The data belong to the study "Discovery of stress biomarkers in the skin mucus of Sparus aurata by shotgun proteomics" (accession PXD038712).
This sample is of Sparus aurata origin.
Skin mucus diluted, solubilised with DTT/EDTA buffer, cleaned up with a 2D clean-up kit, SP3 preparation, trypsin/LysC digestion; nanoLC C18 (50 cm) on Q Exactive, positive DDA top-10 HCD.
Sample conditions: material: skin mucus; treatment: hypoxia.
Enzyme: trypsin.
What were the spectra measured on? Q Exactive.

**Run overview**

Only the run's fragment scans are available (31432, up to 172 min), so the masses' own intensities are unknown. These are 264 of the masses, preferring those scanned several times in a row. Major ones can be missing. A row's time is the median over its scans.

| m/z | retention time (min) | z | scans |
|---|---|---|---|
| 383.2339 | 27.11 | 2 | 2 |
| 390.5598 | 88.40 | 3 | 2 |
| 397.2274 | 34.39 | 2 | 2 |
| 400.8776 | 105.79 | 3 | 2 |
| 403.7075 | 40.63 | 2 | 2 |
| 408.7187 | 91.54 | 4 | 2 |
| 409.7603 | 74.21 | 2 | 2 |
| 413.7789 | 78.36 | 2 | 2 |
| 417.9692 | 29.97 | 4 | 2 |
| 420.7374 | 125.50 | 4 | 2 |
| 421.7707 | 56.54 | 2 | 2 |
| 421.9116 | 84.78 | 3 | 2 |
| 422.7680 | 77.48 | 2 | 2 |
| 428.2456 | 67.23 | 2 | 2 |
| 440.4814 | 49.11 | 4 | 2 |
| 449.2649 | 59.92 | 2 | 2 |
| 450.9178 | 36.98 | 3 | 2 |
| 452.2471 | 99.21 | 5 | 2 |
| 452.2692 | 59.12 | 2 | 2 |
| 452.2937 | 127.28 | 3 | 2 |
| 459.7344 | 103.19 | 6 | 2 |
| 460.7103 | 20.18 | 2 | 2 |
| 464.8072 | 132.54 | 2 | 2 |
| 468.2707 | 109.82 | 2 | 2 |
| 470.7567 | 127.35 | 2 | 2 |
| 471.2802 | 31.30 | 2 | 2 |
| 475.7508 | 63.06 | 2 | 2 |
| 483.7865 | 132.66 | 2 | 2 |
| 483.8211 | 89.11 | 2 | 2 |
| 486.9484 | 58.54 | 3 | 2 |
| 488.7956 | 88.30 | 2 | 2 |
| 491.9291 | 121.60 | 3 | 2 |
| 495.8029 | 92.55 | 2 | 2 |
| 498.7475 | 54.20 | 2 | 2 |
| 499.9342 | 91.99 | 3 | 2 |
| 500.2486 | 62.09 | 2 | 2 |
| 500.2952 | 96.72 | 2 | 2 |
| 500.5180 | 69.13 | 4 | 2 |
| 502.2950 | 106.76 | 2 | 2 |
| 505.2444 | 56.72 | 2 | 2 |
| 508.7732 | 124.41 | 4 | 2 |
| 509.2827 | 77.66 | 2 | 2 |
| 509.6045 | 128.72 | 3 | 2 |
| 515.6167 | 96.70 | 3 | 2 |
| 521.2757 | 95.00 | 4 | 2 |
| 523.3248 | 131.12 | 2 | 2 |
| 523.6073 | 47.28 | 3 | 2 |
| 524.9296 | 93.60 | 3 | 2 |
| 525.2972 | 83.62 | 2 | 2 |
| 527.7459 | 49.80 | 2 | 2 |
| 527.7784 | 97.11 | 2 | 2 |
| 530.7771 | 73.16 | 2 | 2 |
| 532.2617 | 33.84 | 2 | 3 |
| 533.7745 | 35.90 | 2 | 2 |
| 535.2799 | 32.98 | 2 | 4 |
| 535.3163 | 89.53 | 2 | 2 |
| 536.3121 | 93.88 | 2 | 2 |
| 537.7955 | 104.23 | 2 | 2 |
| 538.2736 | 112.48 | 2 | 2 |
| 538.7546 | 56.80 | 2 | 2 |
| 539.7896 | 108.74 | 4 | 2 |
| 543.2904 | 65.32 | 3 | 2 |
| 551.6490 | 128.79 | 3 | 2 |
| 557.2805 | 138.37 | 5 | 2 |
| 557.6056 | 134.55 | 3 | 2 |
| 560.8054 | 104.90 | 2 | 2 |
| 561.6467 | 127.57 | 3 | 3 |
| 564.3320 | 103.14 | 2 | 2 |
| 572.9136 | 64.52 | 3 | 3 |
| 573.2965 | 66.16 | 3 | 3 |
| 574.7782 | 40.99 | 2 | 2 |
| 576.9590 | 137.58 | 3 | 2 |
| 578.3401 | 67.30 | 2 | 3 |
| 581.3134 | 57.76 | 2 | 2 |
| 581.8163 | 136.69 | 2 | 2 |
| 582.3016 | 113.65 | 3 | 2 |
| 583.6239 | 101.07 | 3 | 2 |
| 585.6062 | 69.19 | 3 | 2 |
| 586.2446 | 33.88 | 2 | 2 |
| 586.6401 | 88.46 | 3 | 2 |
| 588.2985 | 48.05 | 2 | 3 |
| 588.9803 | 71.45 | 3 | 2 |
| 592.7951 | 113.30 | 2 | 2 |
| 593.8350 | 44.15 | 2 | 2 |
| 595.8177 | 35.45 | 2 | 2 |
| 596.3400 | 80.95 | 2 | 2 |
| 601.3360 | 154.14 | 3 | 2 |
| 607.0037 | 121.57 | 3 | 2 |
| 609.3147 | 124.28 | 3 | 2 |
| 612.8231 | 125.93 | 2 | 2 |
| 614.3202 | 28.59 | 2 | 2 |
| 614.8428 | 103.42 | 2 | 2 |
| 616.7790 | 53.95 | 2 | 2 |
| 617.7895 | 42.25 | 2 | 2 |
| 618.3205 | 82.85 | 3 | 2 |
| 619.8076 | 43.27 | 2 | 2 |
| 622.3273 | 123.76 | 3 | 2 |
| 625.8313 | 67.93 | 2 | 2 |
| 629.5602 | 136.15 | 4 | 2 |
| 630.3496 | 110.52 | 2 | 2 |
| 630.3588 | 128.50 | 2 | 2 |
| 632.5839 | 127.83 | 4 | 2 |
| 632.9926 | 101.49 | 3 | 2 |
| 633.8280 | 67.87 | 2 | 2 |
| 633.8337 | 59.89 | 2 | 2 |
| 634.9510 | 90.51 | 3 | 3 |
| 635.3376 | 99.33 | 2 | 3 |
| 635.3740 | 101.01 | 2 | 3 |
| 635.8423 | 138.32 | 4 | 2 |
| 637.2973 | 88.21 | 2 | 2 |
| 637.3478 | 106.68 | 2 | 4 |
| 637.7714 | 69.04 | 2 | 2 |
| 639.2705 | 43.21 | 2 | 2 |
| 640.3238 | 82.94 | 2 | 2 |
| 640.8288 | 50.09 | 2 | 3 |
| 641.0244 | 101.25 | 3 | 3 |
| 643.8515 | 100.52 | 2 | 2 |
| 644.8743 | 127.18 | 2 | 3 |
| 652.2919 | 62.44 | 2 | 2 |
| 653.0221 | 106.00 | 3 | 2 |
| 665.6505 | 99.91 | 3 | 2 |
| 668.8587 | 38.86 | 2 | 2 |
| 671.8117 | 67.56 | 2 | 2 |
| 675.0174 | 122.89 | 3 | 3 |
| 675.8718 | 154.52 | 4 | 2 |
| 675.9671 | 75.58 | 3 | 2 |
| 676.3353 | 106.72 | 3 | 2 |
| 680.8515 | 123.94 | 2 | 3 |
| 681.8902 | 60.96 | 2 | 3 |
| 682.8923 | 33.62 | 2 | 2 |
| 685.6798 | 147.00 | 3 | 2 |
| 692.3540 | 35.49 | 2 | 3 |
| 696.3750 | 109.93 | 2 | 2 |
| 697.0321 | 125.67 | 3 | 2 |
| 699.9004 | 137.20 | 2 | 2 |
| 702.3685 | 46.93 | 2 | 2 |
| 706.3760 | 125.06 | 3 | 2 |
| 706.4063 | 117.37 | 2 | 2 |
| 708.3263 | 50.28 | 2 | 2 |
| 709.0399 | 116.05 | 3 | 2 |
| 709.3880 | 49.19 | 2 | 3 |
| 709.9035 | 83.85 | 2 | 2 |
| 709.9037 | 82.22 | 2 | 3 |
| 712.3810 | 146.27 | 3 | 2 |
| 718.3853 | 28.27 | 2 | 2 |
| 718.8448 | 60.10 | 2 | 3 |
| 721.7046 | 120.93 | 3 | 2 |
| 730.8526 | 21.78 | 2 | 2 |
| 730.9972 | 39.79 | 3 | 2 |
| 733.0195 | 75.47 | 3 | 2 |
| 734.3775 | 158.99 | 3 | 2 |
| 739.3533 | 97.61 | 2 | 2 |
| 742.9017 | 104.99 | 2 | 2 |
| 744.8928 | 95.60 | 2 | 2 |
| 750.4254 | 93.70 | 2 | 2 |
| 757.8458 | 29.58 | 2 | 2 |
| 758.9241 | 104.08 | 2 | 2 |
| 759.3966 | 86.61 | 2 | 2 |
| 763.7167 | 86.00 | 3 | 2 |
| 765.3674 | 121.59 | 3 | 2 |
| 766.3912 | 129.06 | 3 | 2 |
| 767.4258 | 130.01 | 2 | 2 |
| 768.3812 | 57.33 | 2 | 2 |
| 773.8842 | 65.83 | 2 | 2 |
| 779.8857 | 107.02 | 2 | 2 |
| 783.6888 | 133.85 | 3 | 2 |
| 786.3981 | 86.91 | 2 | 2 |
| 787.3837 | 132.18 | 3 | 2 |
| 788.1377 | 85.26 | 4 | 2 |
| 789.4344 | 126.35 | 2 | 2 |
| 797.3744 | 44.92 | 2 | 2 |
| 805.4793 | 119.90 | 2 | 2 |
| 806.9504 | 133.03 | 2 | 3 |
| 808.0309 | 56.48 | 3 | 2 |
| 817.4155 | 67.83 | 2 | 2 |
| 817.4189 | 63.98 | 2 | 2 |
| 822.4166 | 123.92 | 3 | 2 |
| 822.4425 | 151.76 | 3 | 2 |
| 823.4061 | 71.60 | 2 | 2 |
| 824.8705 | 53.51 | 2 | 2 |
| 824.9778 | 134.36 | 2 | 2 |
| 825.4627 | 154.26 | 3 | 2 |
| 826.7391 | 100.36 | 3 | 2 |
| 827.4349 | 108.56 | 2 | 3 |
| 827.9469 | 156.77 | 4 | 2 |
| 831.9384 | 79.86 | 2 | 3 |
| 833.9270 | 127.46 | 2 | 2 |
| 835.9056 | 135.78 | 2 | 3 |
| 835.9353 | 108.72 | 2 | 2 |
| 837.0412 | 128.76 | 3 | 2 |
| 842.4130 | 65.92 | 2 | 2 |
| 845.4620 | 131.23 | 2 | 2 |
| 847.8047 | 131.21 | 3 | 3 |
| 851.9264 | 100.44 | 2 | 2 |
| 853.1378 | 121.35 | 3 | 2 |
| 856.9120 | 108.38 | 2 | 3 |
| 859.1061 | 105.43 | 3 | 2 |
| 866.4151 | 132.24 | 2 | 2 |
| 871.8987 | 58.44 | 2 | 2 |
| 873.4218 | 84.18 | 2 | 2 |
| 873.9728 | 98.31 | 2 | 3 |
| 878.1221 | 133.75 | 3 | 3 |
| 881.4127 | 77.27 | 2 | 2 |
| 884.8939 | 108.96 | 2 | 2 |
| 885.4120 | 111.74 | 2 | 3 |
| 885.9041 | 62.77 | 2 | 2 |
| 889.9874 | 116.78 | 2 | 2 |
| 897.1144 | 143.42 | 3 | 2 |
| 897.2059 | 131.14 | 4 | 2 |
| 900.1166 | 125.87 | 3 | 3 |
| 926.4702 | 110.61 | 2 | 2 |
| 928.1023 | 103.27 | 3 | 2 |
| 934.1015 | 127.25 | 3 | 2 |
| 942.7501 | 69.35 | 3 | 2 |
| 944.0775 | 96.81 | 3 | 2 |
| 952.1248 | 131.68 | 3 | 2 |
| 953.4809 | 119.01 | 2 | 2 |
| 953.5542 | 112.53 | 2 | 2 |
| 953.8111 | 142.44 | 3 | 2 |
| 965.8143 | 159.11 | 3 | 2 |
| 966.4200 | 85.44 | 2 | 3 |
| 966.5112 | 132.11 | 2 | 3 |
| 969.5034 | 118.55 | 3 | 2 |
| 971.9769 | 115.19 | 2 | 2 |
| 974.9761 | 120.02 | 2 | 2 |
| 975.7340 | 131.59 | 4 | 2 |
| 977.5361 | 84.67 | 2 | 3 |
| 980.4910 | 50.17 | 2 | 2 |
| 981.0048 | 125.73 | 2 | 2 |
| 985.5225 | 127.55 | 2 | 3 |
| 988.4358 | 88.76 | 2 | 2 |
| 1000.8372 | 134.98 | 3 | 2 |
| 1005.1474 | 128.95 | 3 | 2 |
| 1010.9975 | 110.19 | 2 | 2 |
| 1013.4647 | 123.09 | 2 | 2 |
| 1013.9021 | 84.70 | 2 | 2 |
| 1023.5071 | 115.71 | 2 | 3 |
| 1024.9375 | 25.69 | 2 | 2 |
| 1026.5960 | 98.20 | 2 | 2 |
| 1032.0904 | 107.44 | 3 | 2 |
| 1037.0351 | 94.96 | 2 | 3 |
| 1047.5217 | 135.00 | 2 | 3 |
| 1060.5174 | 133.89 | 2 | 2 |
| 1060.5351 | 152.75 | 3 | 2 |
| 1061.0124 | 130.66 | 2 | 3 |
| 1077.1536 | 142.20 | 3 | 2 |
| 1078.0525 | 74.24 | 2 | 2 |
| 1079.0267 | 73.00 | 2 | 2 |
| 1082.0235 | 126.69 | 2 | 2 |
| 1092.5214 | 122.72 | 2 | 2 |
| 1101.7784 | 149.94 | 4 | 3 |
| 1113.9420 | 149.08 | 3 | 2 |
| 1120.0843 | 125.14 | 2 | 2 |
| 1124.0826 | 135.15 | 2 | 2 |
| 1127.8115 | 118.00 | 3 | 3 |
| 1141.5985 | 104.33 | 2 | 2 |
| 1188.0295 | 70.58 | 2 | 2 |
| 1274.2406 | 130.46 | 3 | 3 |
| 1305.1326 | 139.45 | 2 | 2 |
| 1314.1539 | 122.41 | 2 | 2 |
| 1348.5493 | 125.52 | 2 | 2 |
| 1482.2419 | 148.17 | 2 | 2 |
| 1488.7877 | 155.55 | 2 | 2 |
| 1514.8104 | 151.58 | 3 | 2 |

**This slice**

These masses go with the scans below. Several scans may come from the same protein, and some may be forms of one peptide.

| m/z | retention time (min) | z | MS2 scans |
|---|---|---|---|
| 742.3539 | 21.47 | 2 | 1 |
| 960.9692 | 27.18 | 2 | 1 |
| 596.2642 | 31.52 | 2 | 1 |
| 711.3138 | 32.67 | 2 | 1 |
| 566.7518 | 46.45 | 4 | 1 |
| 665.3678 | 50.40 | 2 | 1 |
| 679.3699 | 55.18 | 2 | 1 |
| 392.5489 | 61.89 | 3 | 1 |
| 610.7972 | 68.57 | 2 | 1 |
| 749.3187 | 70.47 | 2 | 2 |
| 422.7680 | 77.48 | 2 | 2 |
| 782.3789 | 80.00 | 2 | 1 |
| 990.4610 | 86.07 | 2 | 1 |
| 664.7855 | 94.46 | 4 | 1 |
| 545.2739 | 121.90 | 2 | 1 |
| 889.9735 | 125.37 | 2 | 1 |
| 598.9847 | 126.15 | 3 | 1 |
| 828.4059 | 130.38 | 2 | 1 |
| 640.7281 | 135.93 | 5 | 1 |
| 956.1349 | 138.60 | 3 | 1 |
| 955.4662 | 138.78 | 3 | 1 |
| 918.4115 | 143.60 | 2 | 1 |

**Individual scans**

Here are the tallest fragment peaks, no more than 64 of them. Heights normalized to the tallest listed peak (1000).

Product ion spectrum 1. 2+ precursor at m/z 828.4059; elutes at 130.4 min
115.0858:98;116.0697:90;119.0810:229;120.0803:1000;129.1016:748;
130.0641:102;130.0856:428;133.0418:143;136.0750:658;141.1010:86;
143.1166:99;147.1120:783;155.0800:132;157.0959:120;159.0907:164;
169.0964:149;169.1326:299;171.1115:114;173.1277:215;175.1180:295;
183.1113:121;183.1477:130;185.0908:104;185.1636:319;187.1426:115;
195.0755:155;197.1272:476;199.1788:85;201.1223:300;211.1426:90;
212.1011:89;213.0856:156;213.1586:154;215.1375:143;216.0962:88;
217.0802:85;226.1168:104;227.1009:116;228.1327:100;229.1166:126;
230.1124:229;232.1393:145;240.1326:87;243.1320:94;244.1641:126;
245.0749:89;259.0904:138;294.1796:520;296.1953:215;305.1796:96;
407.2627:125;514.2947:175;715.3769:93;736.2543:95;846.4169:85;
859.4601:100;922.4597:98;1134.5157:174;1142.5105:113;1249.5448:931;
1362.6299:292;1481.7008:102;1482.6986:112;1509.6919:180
Suggested sequence: (ac)-TTLRPFTC(cam)DDLFK (0.99)
Marked peaks: 116.0697 -> a1, 120.0803 -> imm. F, 129.1016 -> y1-H2O, 130.0856 -> y1-NH3, 133.0418 -> imm. C(cam), 147.1120 -> y1, 227.1009 -> b2-H2O, 294.1796 -> y2, 407.2627 -> y3, 514.2947 -> b4, 736.2543 -> int(PFTC(cam)DD), 859.4601 -> b7, 1134.5157 -> b9, 1142.5105 -> y9, 1249.5448 -> b10, 1362.6299 -> b11, 1481.7008 -> a12, 1482.6986 -> a12 isotope, 1509.6919 -> b12

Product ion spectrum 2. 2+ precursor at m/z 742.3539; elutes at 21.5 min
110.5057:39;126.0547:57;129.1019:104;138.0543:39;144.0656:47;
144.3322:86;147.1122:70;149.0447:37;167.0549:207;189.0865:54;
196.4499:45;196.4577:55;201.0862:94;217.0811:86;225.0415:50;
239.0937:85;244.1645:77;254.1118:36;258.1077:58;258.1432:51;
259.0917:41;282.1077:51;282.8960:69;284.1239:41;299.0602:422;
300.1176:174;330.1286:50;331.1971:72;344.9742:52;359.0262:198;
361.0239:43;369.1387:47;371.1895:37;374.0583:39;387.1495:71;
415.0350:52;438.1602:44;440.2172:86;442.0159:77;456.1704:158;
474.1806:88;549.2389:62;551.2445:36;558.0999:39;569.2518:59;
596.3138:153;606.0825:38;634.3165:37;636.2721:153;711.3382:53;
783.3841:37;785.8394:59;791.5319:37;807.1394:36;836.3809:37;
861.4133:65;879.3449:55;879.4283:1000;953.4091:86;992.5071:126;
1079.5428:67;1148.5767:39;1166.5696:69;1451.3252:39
Suggested sequence: DTTSSLPADHQSPK (0.99)
Marked peaks: 129.1019 -> y1-H2O, 147.1122 -> y1, 189.0865 -> a2, 217.0811 -> b2, 244.1645 -> y2, 284.1239 -> int(PAD), 300.1176 -> b3-H2O, 331.1971 -> y3, 387.1495 -> b4-H2O, 440.2172 -> y8++, 474.1806 -> b5-H2O, 549.2389 -> int(PADHQ), 596.3138 -> y5, 634.3165 -> y12++, 636.2721 -> int(PADHQS), 711.3382 -> y6, 861.4133 -> y8-H2O, 879.4283 -> y8, 992.5071 -> y9, 1079.5428 -> y10, 1166.5696 -> y11

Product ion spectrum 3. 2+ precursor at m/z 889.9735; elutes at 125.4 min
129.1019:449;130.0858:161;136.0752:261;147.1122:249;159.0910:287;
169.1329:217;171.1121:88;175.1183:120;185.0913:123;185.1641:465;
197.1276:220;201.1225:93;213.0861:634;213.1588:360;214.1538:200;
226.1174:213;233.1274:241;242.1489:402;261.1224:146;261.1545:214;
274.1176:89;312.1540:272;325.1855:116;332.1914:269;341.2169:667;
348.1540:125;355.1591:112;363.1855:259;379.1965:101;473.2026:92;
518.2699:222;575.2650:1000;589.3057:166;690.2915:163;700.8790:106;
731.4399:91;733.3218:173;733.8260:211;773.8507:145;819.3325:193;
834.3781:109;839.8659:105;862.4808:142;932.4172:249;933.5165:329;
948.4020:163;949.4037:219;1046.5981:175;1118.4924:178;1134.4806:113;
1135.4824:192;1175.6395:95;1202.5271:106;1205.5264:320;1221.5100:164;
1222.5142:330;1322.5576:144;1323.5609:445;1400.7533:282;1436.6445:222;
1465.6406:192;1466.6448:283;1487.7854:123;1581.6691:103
Suggested sequence: KYSPQEIAMATVTALR (0.90)
Marked peaks: 136.0752 -> imm. Y, 175.1183 -> y1, 379.1965 -> b3, 700.8790 -> y13++, 731.4399 -> y7, 862.4808 -> y8, 933.5165 -> y9, 1046.5981 -> y10, 1175.6395 -> y11, 1400.7533 -> y13, 1487.7854 -> y14
Likely also present: VLQLTSWDEDAWANK, 2+, precursor 888.43. Ions: 147.1122 -> y1, 213.1588 -> b2, 261.1545 -> y2, 332.1914 -> y3, 341.2169 -> b3, 518.2699 -> y4, 589.3057 -> y5, 948.4020 -> y8, 1134.4806 -> y9, 1221.5100 -> y10, 1322.5576 -> y11

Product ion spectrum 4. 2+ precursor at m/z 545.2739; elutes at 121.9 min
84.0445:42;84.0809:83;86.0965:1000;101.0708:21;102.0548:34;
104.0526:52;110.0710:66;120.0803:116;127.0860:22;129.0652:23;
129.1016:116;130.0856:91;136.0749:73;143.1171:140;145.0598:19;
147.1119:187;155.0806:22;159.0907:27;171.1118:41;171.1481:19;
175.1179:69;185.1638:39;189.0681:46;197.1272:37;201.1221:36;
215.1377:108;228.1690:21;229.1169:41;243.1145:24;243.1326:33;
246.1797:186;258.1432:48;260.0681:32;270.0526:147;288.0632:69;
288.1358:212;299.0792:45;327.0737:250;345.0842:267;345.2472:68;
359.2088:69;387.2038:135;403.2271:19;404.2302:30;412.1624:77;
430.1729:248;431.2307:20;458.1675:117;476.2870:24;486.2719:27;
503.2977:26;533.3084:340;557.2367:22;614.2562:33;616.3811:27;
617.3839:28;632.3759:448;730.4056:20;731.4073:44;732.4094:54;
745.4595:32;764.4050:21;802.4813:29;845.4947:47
Suggested sequence: C(pyrocam)GSGIVGMVVK (0.70)
Marked peaks: 84.0809 -> imm. K-NH3, 86.0965 -> imm. L/I, 104.0526 -> imm. M, 129.1016 -> y1-H2O, 130.0856 -> y1-NH3, 143.1171 -> int(GI-CO), 145.0598 -> int(GS), 147.1119 -> y1, 171.1118 -> int(GI), 189.0681 -> int(GM), 228.1690 -> y2-H2O, 246.1797 -> y2, 258.1432 -> int(SGI), 260.0681 -> a3, 270.0526 -> b3-H2O, 288.0632 -> b3, 288.1358 -> int(VGM), 327.0737 -> b4-H2O, 345.0842 -> b4, 345.2472 -> y3, 387.2038 -> int(VGMV), 430.1729 -> a5, 458.1675 -> b5, 476.2870 -> y4, 533.3084 -> y5, 557.2367 -> b6, 614.2562 -> b7, 632.3759 -> y6, 745.4595 -> y7, 802.4813 -> y8

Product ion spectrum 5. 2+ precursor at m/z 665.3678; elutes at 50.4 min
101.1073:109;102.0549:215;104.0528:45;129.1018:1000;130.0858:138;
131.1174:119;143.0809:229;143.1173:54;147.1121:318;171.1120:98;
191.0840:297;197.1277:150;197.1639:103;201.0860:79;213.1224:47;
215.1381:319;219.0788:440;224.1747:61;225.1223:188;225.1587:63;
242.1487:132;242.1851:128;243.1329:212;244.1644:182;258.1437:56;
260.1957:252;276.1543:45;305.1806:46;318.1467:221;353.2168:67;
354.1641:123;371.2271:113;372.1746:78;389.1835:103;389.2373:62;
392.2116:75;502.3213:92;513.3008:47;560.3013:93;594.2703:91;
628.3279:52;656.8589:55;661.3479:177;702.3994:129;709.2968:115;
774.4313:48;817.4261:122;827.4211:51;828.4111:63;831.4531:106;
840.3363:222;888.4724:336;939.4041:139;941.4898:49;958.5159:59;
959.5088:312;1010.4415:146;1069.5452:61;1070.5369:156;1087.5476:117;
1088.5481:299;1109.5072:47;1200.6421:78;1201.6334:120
Suggested sequence: KNFNSVHKDIK (0.80)
Marked peaks: 101.1073 -> a1, 129.1018 -> y1-H2O, 130.0858 -> y1-NH3, 147.1121 -> y1, 242.1851 -> y2-H2O, 260.1957 -> y2, 656.8589 -> p-NH3++, 827.4211 -> b7, 1070.5369 -> b9, 1201.6334 -> y10
Likely also present: SMVAVMDSDSTGK, 2+, precursor 664.30. Ions: 219.0788 -> b2, 305.1806 -> y3, 318.1467 -> b3, 389.1835 -> b4, 392.2116 -> y4, 594.2703 -> y6, 709.2968 -> y7, 840.3363 -> y8, 939.4041 -> y9, 1010.4415 -> y10, 1109.5072 -> y11

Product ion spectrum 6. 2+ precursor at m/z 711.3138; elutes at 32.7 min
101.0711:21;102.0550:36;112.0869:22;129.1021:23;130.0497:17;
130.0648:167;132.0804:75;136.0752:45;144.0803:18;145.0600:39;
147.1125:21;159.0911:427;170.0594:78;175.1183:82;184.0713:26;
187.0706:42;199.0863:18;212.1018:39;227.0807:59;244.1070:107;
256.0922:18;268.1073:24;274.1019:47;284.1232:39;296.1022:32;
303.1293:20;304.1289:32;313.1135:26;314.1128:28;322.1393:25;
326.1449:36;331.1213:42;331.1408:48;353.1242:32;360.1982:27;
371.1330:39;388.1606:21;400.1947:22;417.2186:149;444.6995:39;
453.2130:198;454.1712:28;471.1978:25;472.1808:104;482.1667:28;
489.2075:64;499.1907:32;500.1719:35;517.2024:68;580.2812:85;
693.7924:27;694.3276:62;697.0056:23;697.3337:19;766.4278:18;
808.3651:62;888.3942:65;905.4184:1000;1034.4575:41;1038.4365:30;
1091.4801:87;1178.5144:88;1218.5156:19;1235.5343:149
Suggested sequence: WGSGEPNNYGGQR (0.99)
Marked peaks: 101.0711 -> imm. Q, 102.0550 -> imm. E, 112.0869 -> imm. R-NH3, 136.0752 -> imm. Y, 145.0600 -> int(GS), 159.0911 -> imm. W, 175.1183 -> y1, 187.0706 -> int(GE), 212.1018 -> int(PN), 244.1070 -> b2, 256.0922 -> int(SGE-H2O), 274.1019 -> int(SGE), 284.1232 -> int(GEP), 326.1449 -> int(PNN), 331.1213 -> int(GSGE), 331.1408 -> b3, 360.1982 -> y3, 388.1606 -> b4, 400.1947 -> y4-NH3, 417.2186 -> y4, 444.6995 -> y8-NH3++, 453.2130 -> y8++, 489.2075 -> a5, 499.1907 -> b5-H2O, 517.2024 -> b5, 580.2812 -> y5, 694.3276 -> y6, 808.3651 -> y7, 888.3942 -> y8-NH3, 905.4184 -> y8, 1034.4575 -> y9, 1091.4801 -> y10, 1178.5144 -> y11, 1218.5156 -> y12-NH3, 1235.5343 -> y12

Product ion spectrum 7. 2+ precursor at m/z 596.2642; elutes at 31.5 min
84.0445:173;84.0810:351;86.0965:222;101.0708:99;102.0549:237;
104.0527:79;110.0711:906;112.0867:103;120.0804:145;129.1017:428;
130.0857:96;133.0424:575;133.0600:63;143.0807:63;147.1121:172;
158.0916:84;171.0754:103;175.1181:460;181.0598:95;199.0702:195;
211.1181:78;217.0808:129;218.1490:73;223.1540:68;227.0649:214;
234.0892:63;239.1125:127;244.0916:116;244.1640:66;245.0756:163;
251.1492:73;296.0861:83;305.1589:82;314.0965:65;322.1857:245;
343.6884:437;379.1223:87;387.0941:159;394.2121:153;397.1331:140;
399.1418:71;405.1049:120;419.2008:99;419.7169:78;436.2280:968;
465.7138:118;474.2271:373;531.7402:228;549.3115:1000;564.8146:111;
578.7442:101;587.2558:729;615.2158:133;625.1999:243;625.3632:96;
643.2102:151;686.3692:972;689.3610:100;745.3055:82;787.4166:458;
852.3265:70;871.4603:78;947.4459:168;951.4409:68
Suggested sequence: EDC(cam)THINFR (0.99)
Marked peaks: 84.0445 -> imm. E-H2O, 86.0965 -> imm. L/I, 102.0549 -> a1, 110.0711 -> imm. H, 112.0867 -> imm. R-NH3, 120.0804 -> imm. F, 133.0424 -> imm. C(cam), 158.0916 -> y1-NH3, 175.1181 -> y1, 211.1181 -> int(TH-CO), 217.0808 -> a2, 223.1540 -> int(HI-CO), 227.0649 -> b2-H2O, 239.1125 -> int(TH), 245.0756 -> b2, 251.1492 -> int(HI), 305.1589 -> y2-NH3, 322.1857 -> y2, 343.6884 -> y5++, 387.0941 -> b3-H2O, 394.2121 -> y6++, 399.1418 -> int(C(cam)TH), 405.1049 -> b3, 419.2008 -> y3-NH3, 436.2280 -> y3, 465.7138 -> y7-NH3++, 474.2271 -> y7++, 531.7402 -> y8++, 549.3115 -> y4, 587.2558 -> p-H2O++, 615.2158 -> a5, 625.1999 -> b5-H2O, 643.2102 -> b5, 686.3692 -> y5, 787.4166 -> y6, 852.3265 -> b7-H2O, 947.4459 -> y7

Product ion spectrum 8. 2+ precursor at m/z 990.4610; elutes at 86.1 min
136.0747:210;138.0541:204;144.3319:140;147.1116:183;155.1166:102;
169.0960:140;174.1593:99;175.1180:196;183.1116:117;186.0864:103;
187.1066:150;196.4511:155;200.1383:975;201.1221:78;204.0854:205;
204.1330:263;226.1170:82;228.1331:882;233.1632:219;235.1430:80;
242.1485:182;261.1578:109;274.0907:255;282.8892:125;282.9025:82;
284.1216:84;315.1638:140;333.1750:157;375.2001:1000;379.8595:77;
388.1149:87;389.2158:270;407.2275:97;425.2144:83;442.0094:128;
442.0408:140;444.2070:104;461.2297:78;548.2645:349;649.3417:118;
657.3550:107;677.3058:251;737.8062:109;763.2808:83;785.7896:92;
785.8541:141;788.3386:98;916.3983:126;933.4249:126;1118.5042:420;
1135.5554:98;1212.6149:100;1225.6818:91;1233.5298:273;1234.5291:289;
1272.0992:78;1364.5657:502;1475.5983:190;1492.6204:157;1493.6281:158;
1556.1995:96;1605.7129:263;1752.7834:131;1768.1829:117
Suggested sequence: NIFLQMDGQQQESQEGK (0.99)
Marked peaks: 147.1116 -> y1, 186.0864 -> int(GQ), 187.1066 -> y2-NH3, 200.1383 -> a2, 204.1330 -> y2, 228.1331 -> b2, 233.1632 -> int(IF-CO), 242.1485 -> int(LQ), 261.1578 -> int(IF), 315.1638 -> y3-H2O, 333.1750 -> y3, 375.2001 -> b3, 389.2158 -> int(FLQ), 444.2070 -> y4-NH3, 461.2297 -> y4, 548.2645 -> y5, 677.3058 -> y6, 737.8062 -> y13-H2O++, 788.3386 -> y7-NH3, 916.3983 -> y8-NH3, 933.4249 -> y8, 1118.5042 -> y10, 1233.5298 -> y11, 1234.5291 -> y11 isotope, 1364.5657 -> y12, 1475.5983 -> y13-NH3, 1492.6204 -> y13, 1493.6281 -> y13 isotope, 1605.7129 -> y14, 1752.7834 -> y15

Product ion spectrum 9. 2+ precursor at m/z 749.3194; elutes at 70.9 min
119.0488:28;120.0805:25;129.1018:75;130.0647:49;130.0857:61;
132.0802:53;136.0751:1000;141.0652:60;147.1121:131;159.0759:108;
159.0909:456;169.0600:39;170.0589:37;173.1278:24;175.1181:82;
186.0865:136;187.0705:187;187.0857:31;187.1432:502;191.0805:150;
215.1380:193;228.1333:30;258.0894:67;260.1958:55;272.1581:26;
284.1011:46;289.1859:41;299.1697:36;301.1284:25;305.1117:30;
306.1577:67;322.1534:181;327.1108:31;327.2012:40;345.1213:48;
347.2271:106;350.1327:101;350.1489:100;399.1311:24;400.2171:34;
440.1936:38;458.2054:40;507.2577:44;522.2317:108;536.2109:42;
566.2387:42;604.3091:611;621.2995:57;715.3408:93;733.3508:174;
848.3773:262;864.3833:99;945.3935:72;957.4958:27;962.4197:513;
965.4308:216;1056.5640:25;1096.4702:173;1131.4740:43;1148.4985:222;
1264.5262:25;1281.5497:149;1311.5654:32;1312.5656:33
Suggested sequence: GEYWNDEPC(cam)SLK (0.99)
Marked peaks: 129.1018 -> y1-H2O, 130.0857 -> y1-NH3, 136.0751 -> imm. Y, 147.1121 -> y1, 159.0759 -> a2, 159.0909 -> imm. W, 169.0600 -> b2-H2O, 187.0705 -> b2, 258.0894 -> int(PC(cam)), 260.1958 -> y2, 301.1284 -> int(WN), 322.1534 -> int(YW-CO), 327.1108 -> int(PC(cam)S-H2O), 345.1213 -> int(PC(cam)S), 347.2271 -> y3, 350.1327 -> b3, 350.1489 -> int(YW), 458.2054 -> int(PC(cam)SL), 507.2577 -> y4, 536.2109 -> b4, 566.2387 -> y9-NH3++, 604.3091 -> y5, 715.3408 -> y6-H2O, 733.3508 -> y6, 848.3773 -> y7, 945.3935 -> y8-NH3, 962.4197 -> y8, 1131.4740 -> y9-NH3, 1148.4985 -> y9, 1311.5654 -> y10, 1312.5656 -> y10 isotope

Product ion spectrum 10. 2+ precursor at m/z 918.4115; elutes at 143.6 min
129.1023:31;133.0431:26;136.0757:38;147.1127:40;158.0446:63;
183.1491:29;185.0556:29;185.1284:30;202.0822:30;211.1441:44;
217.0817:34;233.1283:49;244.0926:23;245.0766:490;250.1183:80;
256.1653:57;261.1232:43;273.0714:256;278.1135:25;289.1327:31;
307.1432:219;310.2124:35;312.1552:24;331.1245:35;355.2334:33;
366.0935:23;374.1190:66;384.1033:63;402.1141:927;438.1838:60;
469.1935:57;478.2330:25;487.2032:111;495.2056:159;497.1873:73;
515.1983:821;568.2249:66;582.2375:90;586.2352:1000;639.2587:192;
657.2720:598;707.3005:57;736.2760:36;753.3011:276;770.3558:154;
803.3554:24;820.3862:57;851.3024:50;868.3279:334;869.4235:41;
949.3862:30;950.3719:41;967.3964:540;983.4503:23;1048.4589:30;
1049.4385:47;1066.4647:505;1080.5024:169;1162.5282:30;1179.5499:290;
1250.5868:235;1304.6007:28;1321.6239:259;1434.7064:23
Suggested sequence: (ac)-DDEIAALVVDNGSGMC(cam)K (0.99)
Marked peaks: 129.1023 -> y1-H2O, 133.0431 -> imm. C(cam), 147.1127 -> y1, 158.0446 -> b1, 185.1284 -> int(IA), 202.0822 -> int(GSG), 245.0766 -> a2, 256.1653 -> int(IAA), 273.0714 -> b2, 289.1327 -> y2-H2O, 307.1432 -> y2, 355.2334 -> int(AALV), 374.1190 -> a3, 384.1033 -> b3-H2O, 402.1141 -> b3, 438.1838 -> y3, 487.2032 -> a4, 495.2056 -> y4, 497.1873 -> b4-H2O, 515.1983 -> b4, 568.2249 -> b5-H2O, 582.2375 -> y5, 586.2352 -> b5, 639.2587 -> y6, 657.2720 -> b6, 736.2760 -> y7-NH3, 753.3011 -> y7, 770.3558 -> b7, 851.3024 -> y8-NH3, 868.3279 -> y8, 869.4235 -> b8, 949.3862 -> y9-H2O, 950.3719 -> y9-NH3, 967.3964 -> y9, 1048.4589 -> y10-H2O, 1049.4385 -> y10-NH3, 1066.4647 -> y10, 1162.5282 -> y11-NH3, 1179.5499 -> y11, 1250.5868 -> y12, 1304.6007 -> y13-NH3, 1321.6239 -> y13, 1434.7064 -> y14
Likely also present: NYPIVLSNEVLSNEVPYLGGDAEMK, 3+, precursor 917.79. Ions: 278.1135 -> b2, 478.2330 -> y4, 707.3005 -> y7, 820.3862 -> y8, 983.4503 -> y9, 1080.5024 -> y10

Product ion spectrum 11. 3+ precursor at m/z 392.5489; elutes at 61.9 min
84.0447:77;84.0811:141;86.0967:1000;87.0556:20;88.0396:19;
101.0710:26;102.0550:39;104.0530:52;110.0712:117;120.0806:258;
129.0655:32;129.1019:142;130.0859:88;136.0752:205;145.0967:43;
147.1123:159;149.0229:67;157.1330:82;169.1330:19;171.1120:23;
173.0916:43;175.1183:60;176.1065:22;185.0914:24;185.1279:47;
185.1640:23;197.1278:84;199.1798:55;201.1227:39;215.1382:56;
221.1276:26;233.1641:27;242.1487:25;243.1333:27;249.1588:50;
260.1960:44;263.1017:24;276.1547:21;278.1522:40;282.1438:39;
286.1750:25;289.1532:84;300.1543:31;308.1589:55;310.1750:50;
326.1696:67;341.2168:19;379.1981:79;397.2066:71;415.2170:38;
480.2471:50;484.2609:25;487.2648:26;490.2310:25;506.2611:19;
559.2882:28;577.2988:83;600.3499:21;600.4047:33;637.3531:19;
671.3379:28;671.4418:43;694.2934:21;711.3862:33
Suggested sequence: EITALAPTTMK (0.99)
Marked peaks: 84.0447 -> imm. E-H2O, 84.0811 -> imm. K-NH3, 86.0967 -> imm. L/I, 102.0550 -> a1, 104.0530 -> imm. M, 129.1019 -> y1-H2O, 130.0859 -> y1-NH3, 145.0967 -> int(TA-CO), 147.1123 -> y1, 157.1330 -> int(AL-CO), 173.0916 -> int(TA), 185.1279 -> int(AL), 215.1382 -> a2, 243.1333 -> b2, 278.1522 -> y2, 282.1438 -> int(PTT-H2O), 286.1750 -> int(ITA), 289.1532 -> y5++, 300.1543 -> int(PTT), 326.1696 -> b3-H2O, 379.1981 -> y3, 397.2066 -> b4-H2O, 415.2170 -> b4, 480.2471 -> y4, 559.2882 -> y5-H2O, 577.2988 -> y5

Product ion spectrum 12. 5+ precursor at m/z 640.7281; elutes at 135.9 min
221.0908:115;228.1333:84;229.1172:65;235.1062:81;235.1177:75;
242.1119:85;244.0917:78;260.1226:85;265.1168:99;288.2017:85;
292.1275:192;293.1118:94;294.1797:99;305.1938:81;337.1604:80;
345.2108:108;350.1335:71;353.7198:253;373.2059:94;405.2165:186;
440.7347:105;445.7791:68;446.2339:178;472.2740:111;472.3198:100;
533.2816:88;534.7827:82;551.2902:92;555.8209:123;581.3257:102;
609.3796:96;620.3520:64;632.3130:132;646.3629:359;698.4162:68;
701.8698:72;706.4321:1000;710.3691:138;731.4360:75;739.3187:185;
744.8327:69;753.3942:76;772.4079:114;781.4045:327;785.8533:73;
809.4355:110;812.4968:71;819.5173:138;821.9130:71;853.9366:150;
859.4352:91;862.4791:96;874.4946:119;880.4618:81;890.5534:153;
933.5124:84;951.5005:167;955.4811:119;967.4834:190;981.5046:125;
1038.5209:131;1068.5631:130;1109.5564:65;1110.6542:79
Suggested sequence: TTGIVM(ox)DSGDGVTHTVPIYEGYALPHAILR (0.90)
Marked peaks: 242.1119 -> b3-H2O, 260.1226 -> b3, 288.2017 -> y2, 292.1275 -> int(GYA), 305.1938 -> y5++, 345.2108 -> a4, 350.1335 -> int(YEG), 353.7198 -> y6++, 373.2059 -> b4, 445.7791 -> y8++, 472.2740 -> b5, 472.3198 -> y4, 555.8209 -> y10++, 609.3796 -> y5, 701.8698 -> y12++, 706.4321 -> y6, 744.8327 -> b15++, 819.5173 -> y7, 890.5534 -> y8

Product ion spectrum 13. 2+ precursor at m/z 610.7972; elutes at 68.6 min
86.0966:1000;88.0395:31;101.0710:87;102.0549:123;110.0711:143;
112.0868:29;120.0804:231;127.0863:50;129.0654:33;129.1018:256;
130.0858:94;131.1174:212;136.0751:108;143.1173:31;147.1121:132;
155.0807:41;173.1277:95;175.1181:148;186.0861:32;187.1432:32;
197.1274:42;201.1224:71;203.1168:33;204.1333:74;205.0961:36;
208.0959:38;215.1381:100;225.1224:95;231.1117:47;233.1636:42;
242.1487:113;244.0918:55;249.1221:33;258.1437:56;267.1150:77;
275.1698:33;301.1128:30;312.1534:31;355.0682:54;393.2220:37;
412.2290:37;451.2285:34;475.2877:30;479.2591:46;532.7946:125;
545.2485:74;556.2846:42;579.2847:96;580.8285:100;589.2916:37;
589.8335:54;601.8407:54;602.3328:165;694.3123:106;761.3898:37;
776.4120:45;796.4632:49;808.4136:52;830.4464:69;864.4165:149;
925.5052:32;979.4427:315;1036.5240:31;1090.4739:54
Suggested sequence: LQDGLDQFER (0.99)
Marked peaks: 86.0966 -> imm. L/I, 88.0395 -> imm. D, 101.0710 -> imm. Q, 102.0549 -> imm. E, 112.0868 -> imm. R-NH3, 120.0804 -> imm. F, 175.1181 -> y1, 225.1224 -> b2-NH3, 242.1487 -> b2, 244.0918 -> int(QD), 301.1128 -> int(QDG), 451.2285 -> y3, 545.2485 -> y9-H2O++, 579.2847 -> y4, 694.3123 -> y5, 864.4165 -> y7, 979.4427 -> y8, 1090.4739 -> y9-NH3

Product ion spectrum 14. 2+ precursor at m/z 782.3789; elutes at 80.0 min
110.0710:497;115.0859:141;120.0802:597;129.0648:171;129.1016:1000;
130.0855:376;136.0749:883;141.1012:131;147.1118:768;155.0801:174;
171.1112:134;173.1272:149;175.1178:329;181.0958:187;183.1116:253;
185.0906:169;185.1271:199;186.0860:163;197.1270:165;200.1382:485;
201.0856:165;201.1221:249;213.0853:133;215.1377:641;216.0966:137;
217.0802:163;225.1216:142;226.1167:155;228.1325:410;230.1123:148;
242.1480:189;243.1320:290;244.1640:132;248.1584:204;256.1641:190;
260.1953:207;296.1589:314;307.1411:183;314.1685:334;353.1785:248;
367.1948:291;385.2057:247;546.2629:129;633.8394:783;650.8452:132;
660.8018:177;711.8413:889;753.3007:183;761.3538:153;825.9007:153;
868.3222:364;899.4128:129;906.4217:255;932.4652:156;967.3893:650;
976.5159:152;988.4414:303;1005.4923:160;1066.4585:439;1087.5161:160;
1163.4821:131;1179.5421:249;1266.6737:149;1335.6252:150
Compared with scan 10, the neutral mass is about 272.07 Da lighter. The peaks in common include that scan's y1, y2, y7, y8, y9, y10 and y11. Moved by the same mass: that scan's b4 to 243.1320 (b2 here), b5 to 314.1685 (b3 here), b6 to 385.2057 (b4 here).
Suggested sequence: EIAALVVDNGSGMC(cam)K (0.99)
Marked peaks: 129.1016 -> y1-H2O, 130.0855 -> y1-NH3, 147.1118 -> y1, 215.1377 -> a2, 225.1216 -> b2-H2O, 243.1320 -> b2, 256.1641 -> int(IAA), 296.1589 -> b3-H2O, 307.1411 -> y2, 314.1685 -> b3, 367.1948 -> b4-H2O, 385.2057 -> b4, 753.3007 -> y7, 868.3222 -> y8, 967.3893 -> y9, 1066.4585 -> y10, 1179.5421 -> y11

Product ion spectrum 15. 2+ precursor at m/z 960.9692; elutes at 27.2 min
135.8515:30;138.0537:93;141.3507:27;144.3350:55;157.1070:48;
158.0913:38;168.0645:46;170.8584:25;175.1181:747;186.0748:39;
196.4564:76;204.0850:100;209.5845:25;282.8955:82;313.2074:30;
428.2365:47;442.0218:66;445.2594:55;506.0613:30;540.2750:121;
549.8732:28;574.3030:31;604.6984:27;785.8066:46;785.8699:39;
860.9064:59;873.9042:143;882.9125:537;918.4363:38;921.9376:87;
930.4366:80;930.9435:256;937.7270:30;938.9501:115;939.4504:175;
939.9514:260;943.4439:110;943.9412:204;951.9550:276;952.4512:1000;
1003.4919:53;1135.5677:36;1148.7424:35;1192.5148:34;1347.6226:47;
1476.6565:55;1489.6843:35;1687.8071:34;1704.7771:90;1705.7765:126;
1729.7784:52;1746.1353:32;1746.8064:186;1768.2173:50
Suggested sequence: RFQNINTENTEENRR (0.90)
Marked peaks: 157.1070 -> y1-H2O, 158.0913 -> y1-NH3, 175.1181 -> y1, 313.2074 -> y2-H2O, 428.2365 -> y3-NH3, 445.2594 -> y3, 574.3030 -> y4, 873.9042 -> b14++, 882.9125 -> y14++, 918.4363 -> y7, 951.9550 -> p-H2O++, 952.4512 -> p-NH3++, 1003.4919 -> b8, 1347.6226 -> b11, 1476.6565 -> b12, 1489.6843 -> y12, 1729.7784 -> b14-NH3, 1746.8064 -> b14

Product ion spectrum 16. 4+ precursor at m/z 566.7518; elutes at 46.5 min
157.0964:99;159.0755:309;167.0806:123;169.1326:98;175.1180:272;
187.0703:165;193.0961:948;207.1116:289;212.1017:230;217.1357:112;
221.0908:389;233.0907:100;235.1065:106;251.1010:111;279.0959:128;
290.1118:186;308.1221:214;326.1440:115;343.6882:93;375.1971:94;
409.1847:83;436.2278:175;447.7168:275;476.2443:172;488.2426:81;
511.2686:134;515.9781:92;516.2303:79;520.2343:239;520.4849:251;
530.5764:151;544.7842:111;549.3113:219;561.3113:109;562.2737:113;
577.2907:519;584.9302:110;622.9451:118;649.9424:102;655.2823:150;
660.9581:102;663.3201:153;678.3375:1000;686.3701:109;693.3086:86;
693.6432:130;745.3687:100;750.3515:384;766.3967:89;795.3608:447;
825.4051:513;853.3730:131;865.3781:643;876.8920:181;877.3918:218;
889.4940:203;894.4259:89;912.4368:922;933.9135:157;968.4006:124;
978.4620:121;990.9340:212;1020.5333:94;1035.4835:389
Against scan 7, this peptide measures about 1072.46 Da heavier. Recurring here: scan 7's y1, y3, y4, y5 and y5++.
Suggested sequence: GEPNNYGGQREDC(cam)THINFR (0.99)
Marked peaks: 159.0755 -> a2, 175.1180 -> y1, 187.0703 -> b2, 326.1440 -> int(PNN), 343.6882 -> y5++, 436.2278 -> y3, 520.2343 -> y17++++, 520.4849 -> y17++++ isotope, 530.5764 -> y13+++, 549.3113 -> y4, 584.9302 -> y14+++, 622.9451 -> y15+++, 660.9581 -> y16+++, 686.3701 -> y5, 693.3086 -> y17+++, 693.6432 -> y17+++ isotope, 795.3608 -> y13++, 876.8920 -> y14++, 877.3918 -> y14++ isotope, 933.9135 -> y15++, 990.9340 -> y16++

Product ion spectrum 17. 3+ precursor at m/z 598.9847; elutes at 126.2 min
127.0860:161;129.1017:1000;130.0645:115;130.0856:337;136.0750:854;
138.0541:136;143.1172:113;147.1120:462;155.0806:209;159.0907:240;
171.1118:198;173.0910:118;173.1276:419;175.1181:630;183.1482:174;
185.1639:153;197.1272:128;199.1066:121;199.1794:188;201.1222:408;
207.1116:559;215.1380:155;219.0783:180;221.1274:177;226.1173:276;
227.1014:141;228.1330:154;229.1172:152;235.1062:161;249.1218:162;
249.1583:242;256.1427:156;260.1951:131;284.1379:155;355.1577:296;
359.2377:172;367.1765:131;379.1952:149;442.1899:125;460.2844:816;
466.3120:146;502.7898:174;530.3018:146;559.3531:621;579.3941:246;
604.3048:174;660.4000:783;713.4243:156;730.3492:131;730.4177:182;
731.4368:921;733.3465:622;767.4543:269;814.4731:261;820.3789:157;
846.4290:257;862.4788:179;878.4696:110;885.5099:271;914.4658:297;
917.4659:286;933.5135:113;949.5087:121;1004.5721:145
Relative to scan 3, this peptide measures about 16.00 Da heavier. Shared peaks include that scan's b3, y1 and y7. Moved by the same mass: that scan's y8 to 878.4696, y9 to 949.5087.
Suggested sequence: KYSPQEIAM(ox)ATVTALR (0.99)
Marked peaks: 136.0750 -> imm. Y, 175.1181 -> y1, 355.1577 -> int(PQE), 359.2377 -> y3, 367.1765 -> b6++, 379.1952 -> b3, 442.1899 -> int(SPQE), 460.2844 -> y4, 559.3531 -> y5, 604.3048 -> b5, 660.4000 -> y6, 713.4243 -> y7-H2O, 731.4368 -> y7, 733.3465 -> b6, 814.4731 -> y8-CH4SO, 846.4290 -> b7, 878.4696 -> y8, 885.5099 -> y9-CH4SO, 917.4659 -> b8, 949.5087 -> y9

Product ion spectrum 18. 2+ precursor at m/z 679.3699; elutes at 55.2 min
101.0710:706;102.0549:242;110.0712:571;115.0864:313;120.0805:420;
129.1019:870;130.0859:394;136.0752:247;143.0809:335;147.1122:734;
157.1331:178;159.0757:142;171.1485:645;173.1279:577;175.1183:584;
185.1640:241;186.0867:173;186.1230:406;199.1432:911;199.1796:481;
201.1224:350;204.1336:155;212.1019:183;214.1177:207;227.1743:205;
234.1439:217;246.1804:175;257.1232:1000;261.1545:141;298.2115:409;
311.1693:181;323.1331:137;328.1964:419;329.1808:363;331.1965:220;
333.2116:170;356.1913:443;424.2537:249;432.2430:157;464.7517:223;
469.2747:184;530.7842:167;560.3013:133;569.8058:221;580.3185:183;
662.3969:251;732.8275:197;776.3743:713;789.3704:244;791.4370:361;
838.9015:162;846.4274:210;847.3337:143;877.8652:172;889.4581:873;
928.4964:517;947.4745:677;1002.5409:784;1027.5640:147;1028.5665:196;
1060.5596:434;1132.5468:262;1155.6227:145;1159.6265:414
Suggested sequence: AANVLLSEQGEVK (0.99)
Marked peaks: 101.0710 -> imm. Q, 102.0549 -> imm. E, 115.0864 -> a2, 129.1019 -> y1-H2O, 130.0859 -> y1-NH3, 143.0809 -> b2, 147.1122 -> y1, 246.1804 -> y2, 257.1232 -> b3, 328.1964 -> a4, 356.1913 -> b4, 432.2430 -> y4, 469.2747 -> b5, 560.3013 -> y5, 776.3743 -> y7, 889.4581 -> y8, 1002.5409 -> y9

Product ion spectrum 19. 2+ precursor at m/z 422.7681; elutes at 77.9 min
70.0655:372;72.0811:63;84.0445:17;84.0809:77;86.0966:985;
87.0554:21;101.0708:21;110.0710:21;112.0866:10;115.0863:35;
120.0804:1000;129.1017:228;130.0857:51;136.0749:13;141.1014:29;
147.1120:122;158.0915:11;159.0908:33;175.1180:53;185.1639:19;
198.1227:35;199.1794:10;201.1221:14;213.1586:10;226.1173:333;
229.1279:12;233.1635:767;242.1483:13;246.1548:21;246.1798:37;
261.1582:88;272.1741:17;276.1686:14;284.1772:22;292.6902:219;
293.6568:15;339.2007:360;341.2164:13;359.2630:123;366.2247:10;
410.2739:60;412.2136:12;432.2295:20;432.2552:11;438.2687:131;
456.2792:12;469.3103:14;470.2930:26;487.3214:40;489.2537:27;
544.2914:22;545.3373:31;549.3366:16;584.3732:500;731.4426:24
Suggested sequence: LFPQLVK (0.99)
Marked peaks: 70.0655 -> imm. P, 72.0811 -> imm. V, 84.0445 -> imm. Q-NH3, 84.0809 -> imm. K-NH3, 86.0966 -> imm. L/I, 101.0708 -> imm. Q, 120.0804 -> imm. F, 129.1017 -> y1-H2O, 130.0857 -> y1-NH3, 147.1120 -> y1, 185.1639 -> int(LV-CO), 198.1227 -> int(PQ-CO), 213.1586 -> int(LV), 226.1173 -> int(PQ), 233.1635 -> a2, 242.1483 -> int(QL), 246.1798 -> y2, 261.1582 -> b2, 284.1772 -> y5-NH3++, 292.6902 -> y5++, 339.2007 -> int(PQL), 341.2164 -> int(QLV), 359.2630 -> y3, 366.2247 -> y6++, 438.2687 -> int(PQLV), 469.3103 -> y4-H2O, 470.2930 -> y4-NH3, 487.3214 -> y4, 584.3732 -> y5, 731.4426 -> y6

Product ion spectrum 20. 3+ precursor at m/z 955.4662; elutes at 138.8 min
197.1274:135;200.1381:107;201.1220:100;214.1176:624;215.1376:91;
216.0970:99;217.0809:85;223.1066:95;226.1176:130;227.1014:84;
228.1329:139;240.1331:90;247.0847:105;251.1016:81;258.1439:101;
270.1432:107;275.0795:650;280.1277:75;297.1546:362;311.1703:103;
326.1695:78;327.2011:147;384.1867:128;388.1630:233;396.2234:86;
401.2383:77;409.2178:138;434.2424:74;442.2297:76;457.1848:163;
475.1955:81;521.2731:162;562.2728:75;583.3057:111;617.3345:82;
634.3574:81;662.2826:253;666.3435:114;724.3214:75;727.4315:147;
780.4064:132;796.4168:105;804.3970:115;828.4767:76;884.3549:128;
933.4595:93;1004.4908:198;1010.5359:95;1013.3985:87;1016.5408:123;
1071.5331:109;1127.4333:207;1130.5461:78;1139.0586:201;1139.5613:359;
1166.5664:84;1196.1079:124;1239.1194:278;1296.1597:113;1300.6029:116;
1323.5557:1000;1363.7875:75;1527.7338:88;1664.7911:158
Suggested sequence: NC(cam)ISIGGNLASIHNINDHNWISGMVK (0.90)
Marked peaks: 228.1329 -> int(IGG), 240.1331 -> int(SIG-H2O), 247.0847 -> a2, 258.1439 -> int(SIG), 275.0795 -> b2, 388.1630 -> b3, 409.2178 -> int(ASIH), 434.2424 -> y4, 457.1848 -> b4-H2O, 475.1955 -> b4, 521.2731 -> y5, 617.3345 -> y6-NH3, 634.3574 -> y6, 1071.5331 -> y9, 1130.5461 -> y21-NH3++, 1139.0586 -> y21++, 1139.5613 -> y21++ isotope, 1239.1194 -> y23++, 1300.6029 -> y11, 1527.7338 -> y13, 1664.7911 -> y14

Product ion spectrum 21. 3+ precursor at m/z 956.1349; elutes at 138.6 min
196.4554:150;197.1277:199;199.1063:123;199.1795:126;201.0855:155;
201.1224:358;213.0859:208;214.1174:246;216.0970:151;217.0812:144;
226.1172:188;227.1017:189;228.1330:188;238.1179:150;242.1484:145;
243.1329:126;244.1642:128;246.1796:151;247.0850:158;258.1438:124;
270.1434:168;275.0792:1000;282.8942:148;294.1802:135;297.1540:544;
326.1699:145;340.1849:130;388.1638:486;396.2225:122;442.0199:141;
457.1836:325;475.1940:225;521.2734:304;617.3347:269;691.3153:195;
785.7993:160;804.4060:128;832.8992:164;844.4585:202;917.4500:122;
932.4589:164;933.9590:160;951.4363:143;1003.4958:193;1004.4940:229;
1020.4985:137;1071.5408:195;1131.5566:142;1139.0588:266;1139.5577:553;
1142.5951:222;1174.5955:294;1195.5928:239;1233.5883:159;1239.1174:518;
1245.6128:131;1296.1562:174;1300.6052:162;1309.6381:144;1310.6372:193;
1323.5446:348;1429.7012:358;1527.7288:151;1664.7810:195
Suggested sequence: NC(cam)ISIGGNLASIHNINDHNWISGMVK isolated at M+2 (0.85)
Marked peaks: 228.1330 -> int(IGG), 246.1796 -> y2, 247.0850 -> a2, 258.1438 -> int(SIG), 275.0792 -> b2, 388.1638 -> b3, 457.1836 -> b4-H2O, 475.1940 -> b4, 521.2734 -> y5, 617.3347 -> y6-NH3, 832.8992 -> y14++, 917.4500 -> y8-NH3, 1071.5408 -> y9, 1139.0588 -> y21++, 1139.5577 -> y21++ isotope, 1195.5928 -> y22++, 1239.1174 -> y23++, 1300.6052 -> y11, 1527.7288 -> y13, 1664.7810 -> y14

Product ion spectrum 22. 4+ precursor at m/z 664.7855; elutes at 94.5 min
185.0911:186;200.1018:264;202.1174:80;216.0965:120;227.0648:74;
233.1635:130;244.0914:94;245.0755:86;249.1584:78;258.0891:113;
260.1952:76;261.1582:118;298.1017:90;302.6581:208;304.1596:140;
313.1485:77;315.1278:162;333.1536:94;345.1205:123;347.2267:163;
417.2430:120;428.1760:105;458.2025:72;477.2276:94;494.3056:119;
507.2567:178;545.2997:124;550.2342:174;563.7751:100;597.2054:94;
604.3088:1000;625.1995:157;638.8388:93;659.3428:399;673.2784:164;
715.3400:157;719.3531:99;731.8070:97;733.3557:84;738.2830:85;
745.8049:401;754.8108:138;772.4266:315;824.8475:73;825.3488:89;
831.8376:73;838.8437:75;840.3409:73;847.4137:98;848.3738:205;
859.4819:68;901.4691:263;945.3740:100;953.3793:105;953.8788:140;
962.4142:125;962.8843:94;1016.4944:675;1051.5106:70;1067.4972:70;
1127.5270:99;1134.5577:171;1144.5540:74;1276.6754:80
Suggested sequence: EDC(cam)THINFRGDYWNDEPC(cam)SLK (0.99)
Marked peaks: 227.0648 -> b2-H2O, 245.0755 -> b2, 260.1952 -> y2, 302.6581 -> y5++, 345.1205 -> int(PC(cam)S), 347.2267 -> y3, 458.2025 -> int(PC(cam)SL), 507.2567 -> y4, 604.3088 -> y5, 625.1995 -> b5-H2O, 673.2784 -> b11++, 715.3400 -> y6-H2O, 733.3557 -> y6, 738.2830 -> b6-H2O, 745.8049 -> b12-H2O++, 754.8108 -> b12++, 838.8437 -> b13-H2O++, 848.3738 -> y7, 953.3793 -> b15-H2O++, 953.8788 -> b15-NH3++, 962.4142 -> y8

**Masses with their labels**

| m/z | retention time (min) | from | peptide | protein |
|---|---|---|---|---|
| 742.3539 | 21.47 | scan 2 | DTTSSLPADHQSPK | AIG1-type G domain-containing protein (A0A671UDH9) |
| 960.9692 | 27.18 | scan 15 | RFQNINTENTEENRR | ALDOA |
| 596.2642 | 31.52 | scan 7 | EDC(cam)THINFR | Galactose-specific lectin nattectin-like (A0A671YZV5) |
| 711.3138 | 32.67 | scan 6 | WGSGEPNNYGGQR | Galactose-specific lectin nattectin-like (A0A671YZV5) |
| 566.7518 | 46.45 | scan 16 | GEPNNYGGQREDC(cam)THINFR | Galactose-specific lectin nattectin-like (A0A671YZV5) |
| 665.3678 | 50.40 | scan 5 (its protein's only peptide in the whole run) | KNFNSVHKDIK (uncertain) | Reverse transcriptase domain-containing protein (A0A671VBS7), if the peptide is right (rests on one peptide) |
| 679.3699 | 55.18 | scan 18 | AANVLLSEQGEVK | stk24b |
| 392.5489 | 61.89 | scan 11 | EITALAPTTMK | a variant or close relative of Actin, non-muscle 6.2 (A0A671UDE5) |
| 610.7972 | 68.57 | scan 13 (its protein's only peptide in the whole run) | LQDGLDQFER | ARMH3 (rests on one peptide) |
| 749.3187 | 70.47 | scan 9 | GEYWNDEPC(cam)SLK | Galactose-specific lectin nattectin-like (A0A671YZV5) |
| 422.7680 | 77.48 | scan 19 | LFPQLVK | ALDOA |
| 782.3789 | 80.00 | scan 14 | EIAALVVDNGSGMC(cam)K | a variant or close relative of Actin, non-muscle 6.2 (A0A671UDE5) |
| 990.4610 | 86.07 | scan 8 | NIFLQMDGQQQESQEGK | ppp1r9ala |
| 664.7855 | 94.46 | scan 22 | EDC(cam)THINFRGDYWNDEPC(cam)SLK | a variant or close relative of Galactose-specific lectin nattectin-like (A0A671YZV5) |
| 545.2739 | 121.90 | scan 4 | C(pyrocam)GSGIVGMVVK (uncertain) | PDLIM1, if the peptide is right |
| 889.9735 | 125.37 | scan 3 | KYSPQEIAMATVTALR | ALDOA |
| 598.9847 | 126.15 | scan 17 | KYSPQEIAM(ox)ATVTALR | ALDOA |
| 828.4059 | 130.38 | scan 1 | (ac)-TTLRPFTC(cam)DDLFK | NAA20 |
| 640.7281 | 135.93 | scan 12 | TTGIVM(ox)DSGDGVTHTVPIYEGYALPHAILR | a variant or close relative of Actin, non-muscle 6.2 (A0A671UDE5) |
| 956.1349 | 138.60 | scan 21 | NC(cam)ISIGGNLASIHNINDHNWISGMVK isolated at M+2 | a variant or close relative of Galactose-specific lectin nattectin-like (A0A671YZV5) |
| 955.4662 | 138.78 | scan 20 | NC(cam)ISIGGNLASIHNINDHNWISGMVK | a variant or close relative of Galactose-specific lectin nattectin-like (A0A671YZV5) |
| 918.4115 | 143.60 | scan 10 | (ac)-DDEIAALVVDNGSGMC(cam)K | a variant or close relative of Actin, non-muscle 6.2 (A0A671UDE5) |

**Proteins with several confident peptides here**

- Scans 3, 15, 17 and 19: 3 peptides of Fructose-bisphosphate aldolase (ALDOA, A0A671VEZ0). These scans cover residues 43-57, 93-99 and 243-258 of its 364 residues.
- Scans 6, 7, 9, 16, 20, 21 and 22: 6 peptides of Galactose-specific lectin nattectin-like (LOC115585363, A0A671YZV5) or of its close relatives.
- Scans 10, 11, 12 and 14: 4 peptides of Actin, non-muscle 6.2 (LOC115581364, A0A671UDE5) or of its close relatives.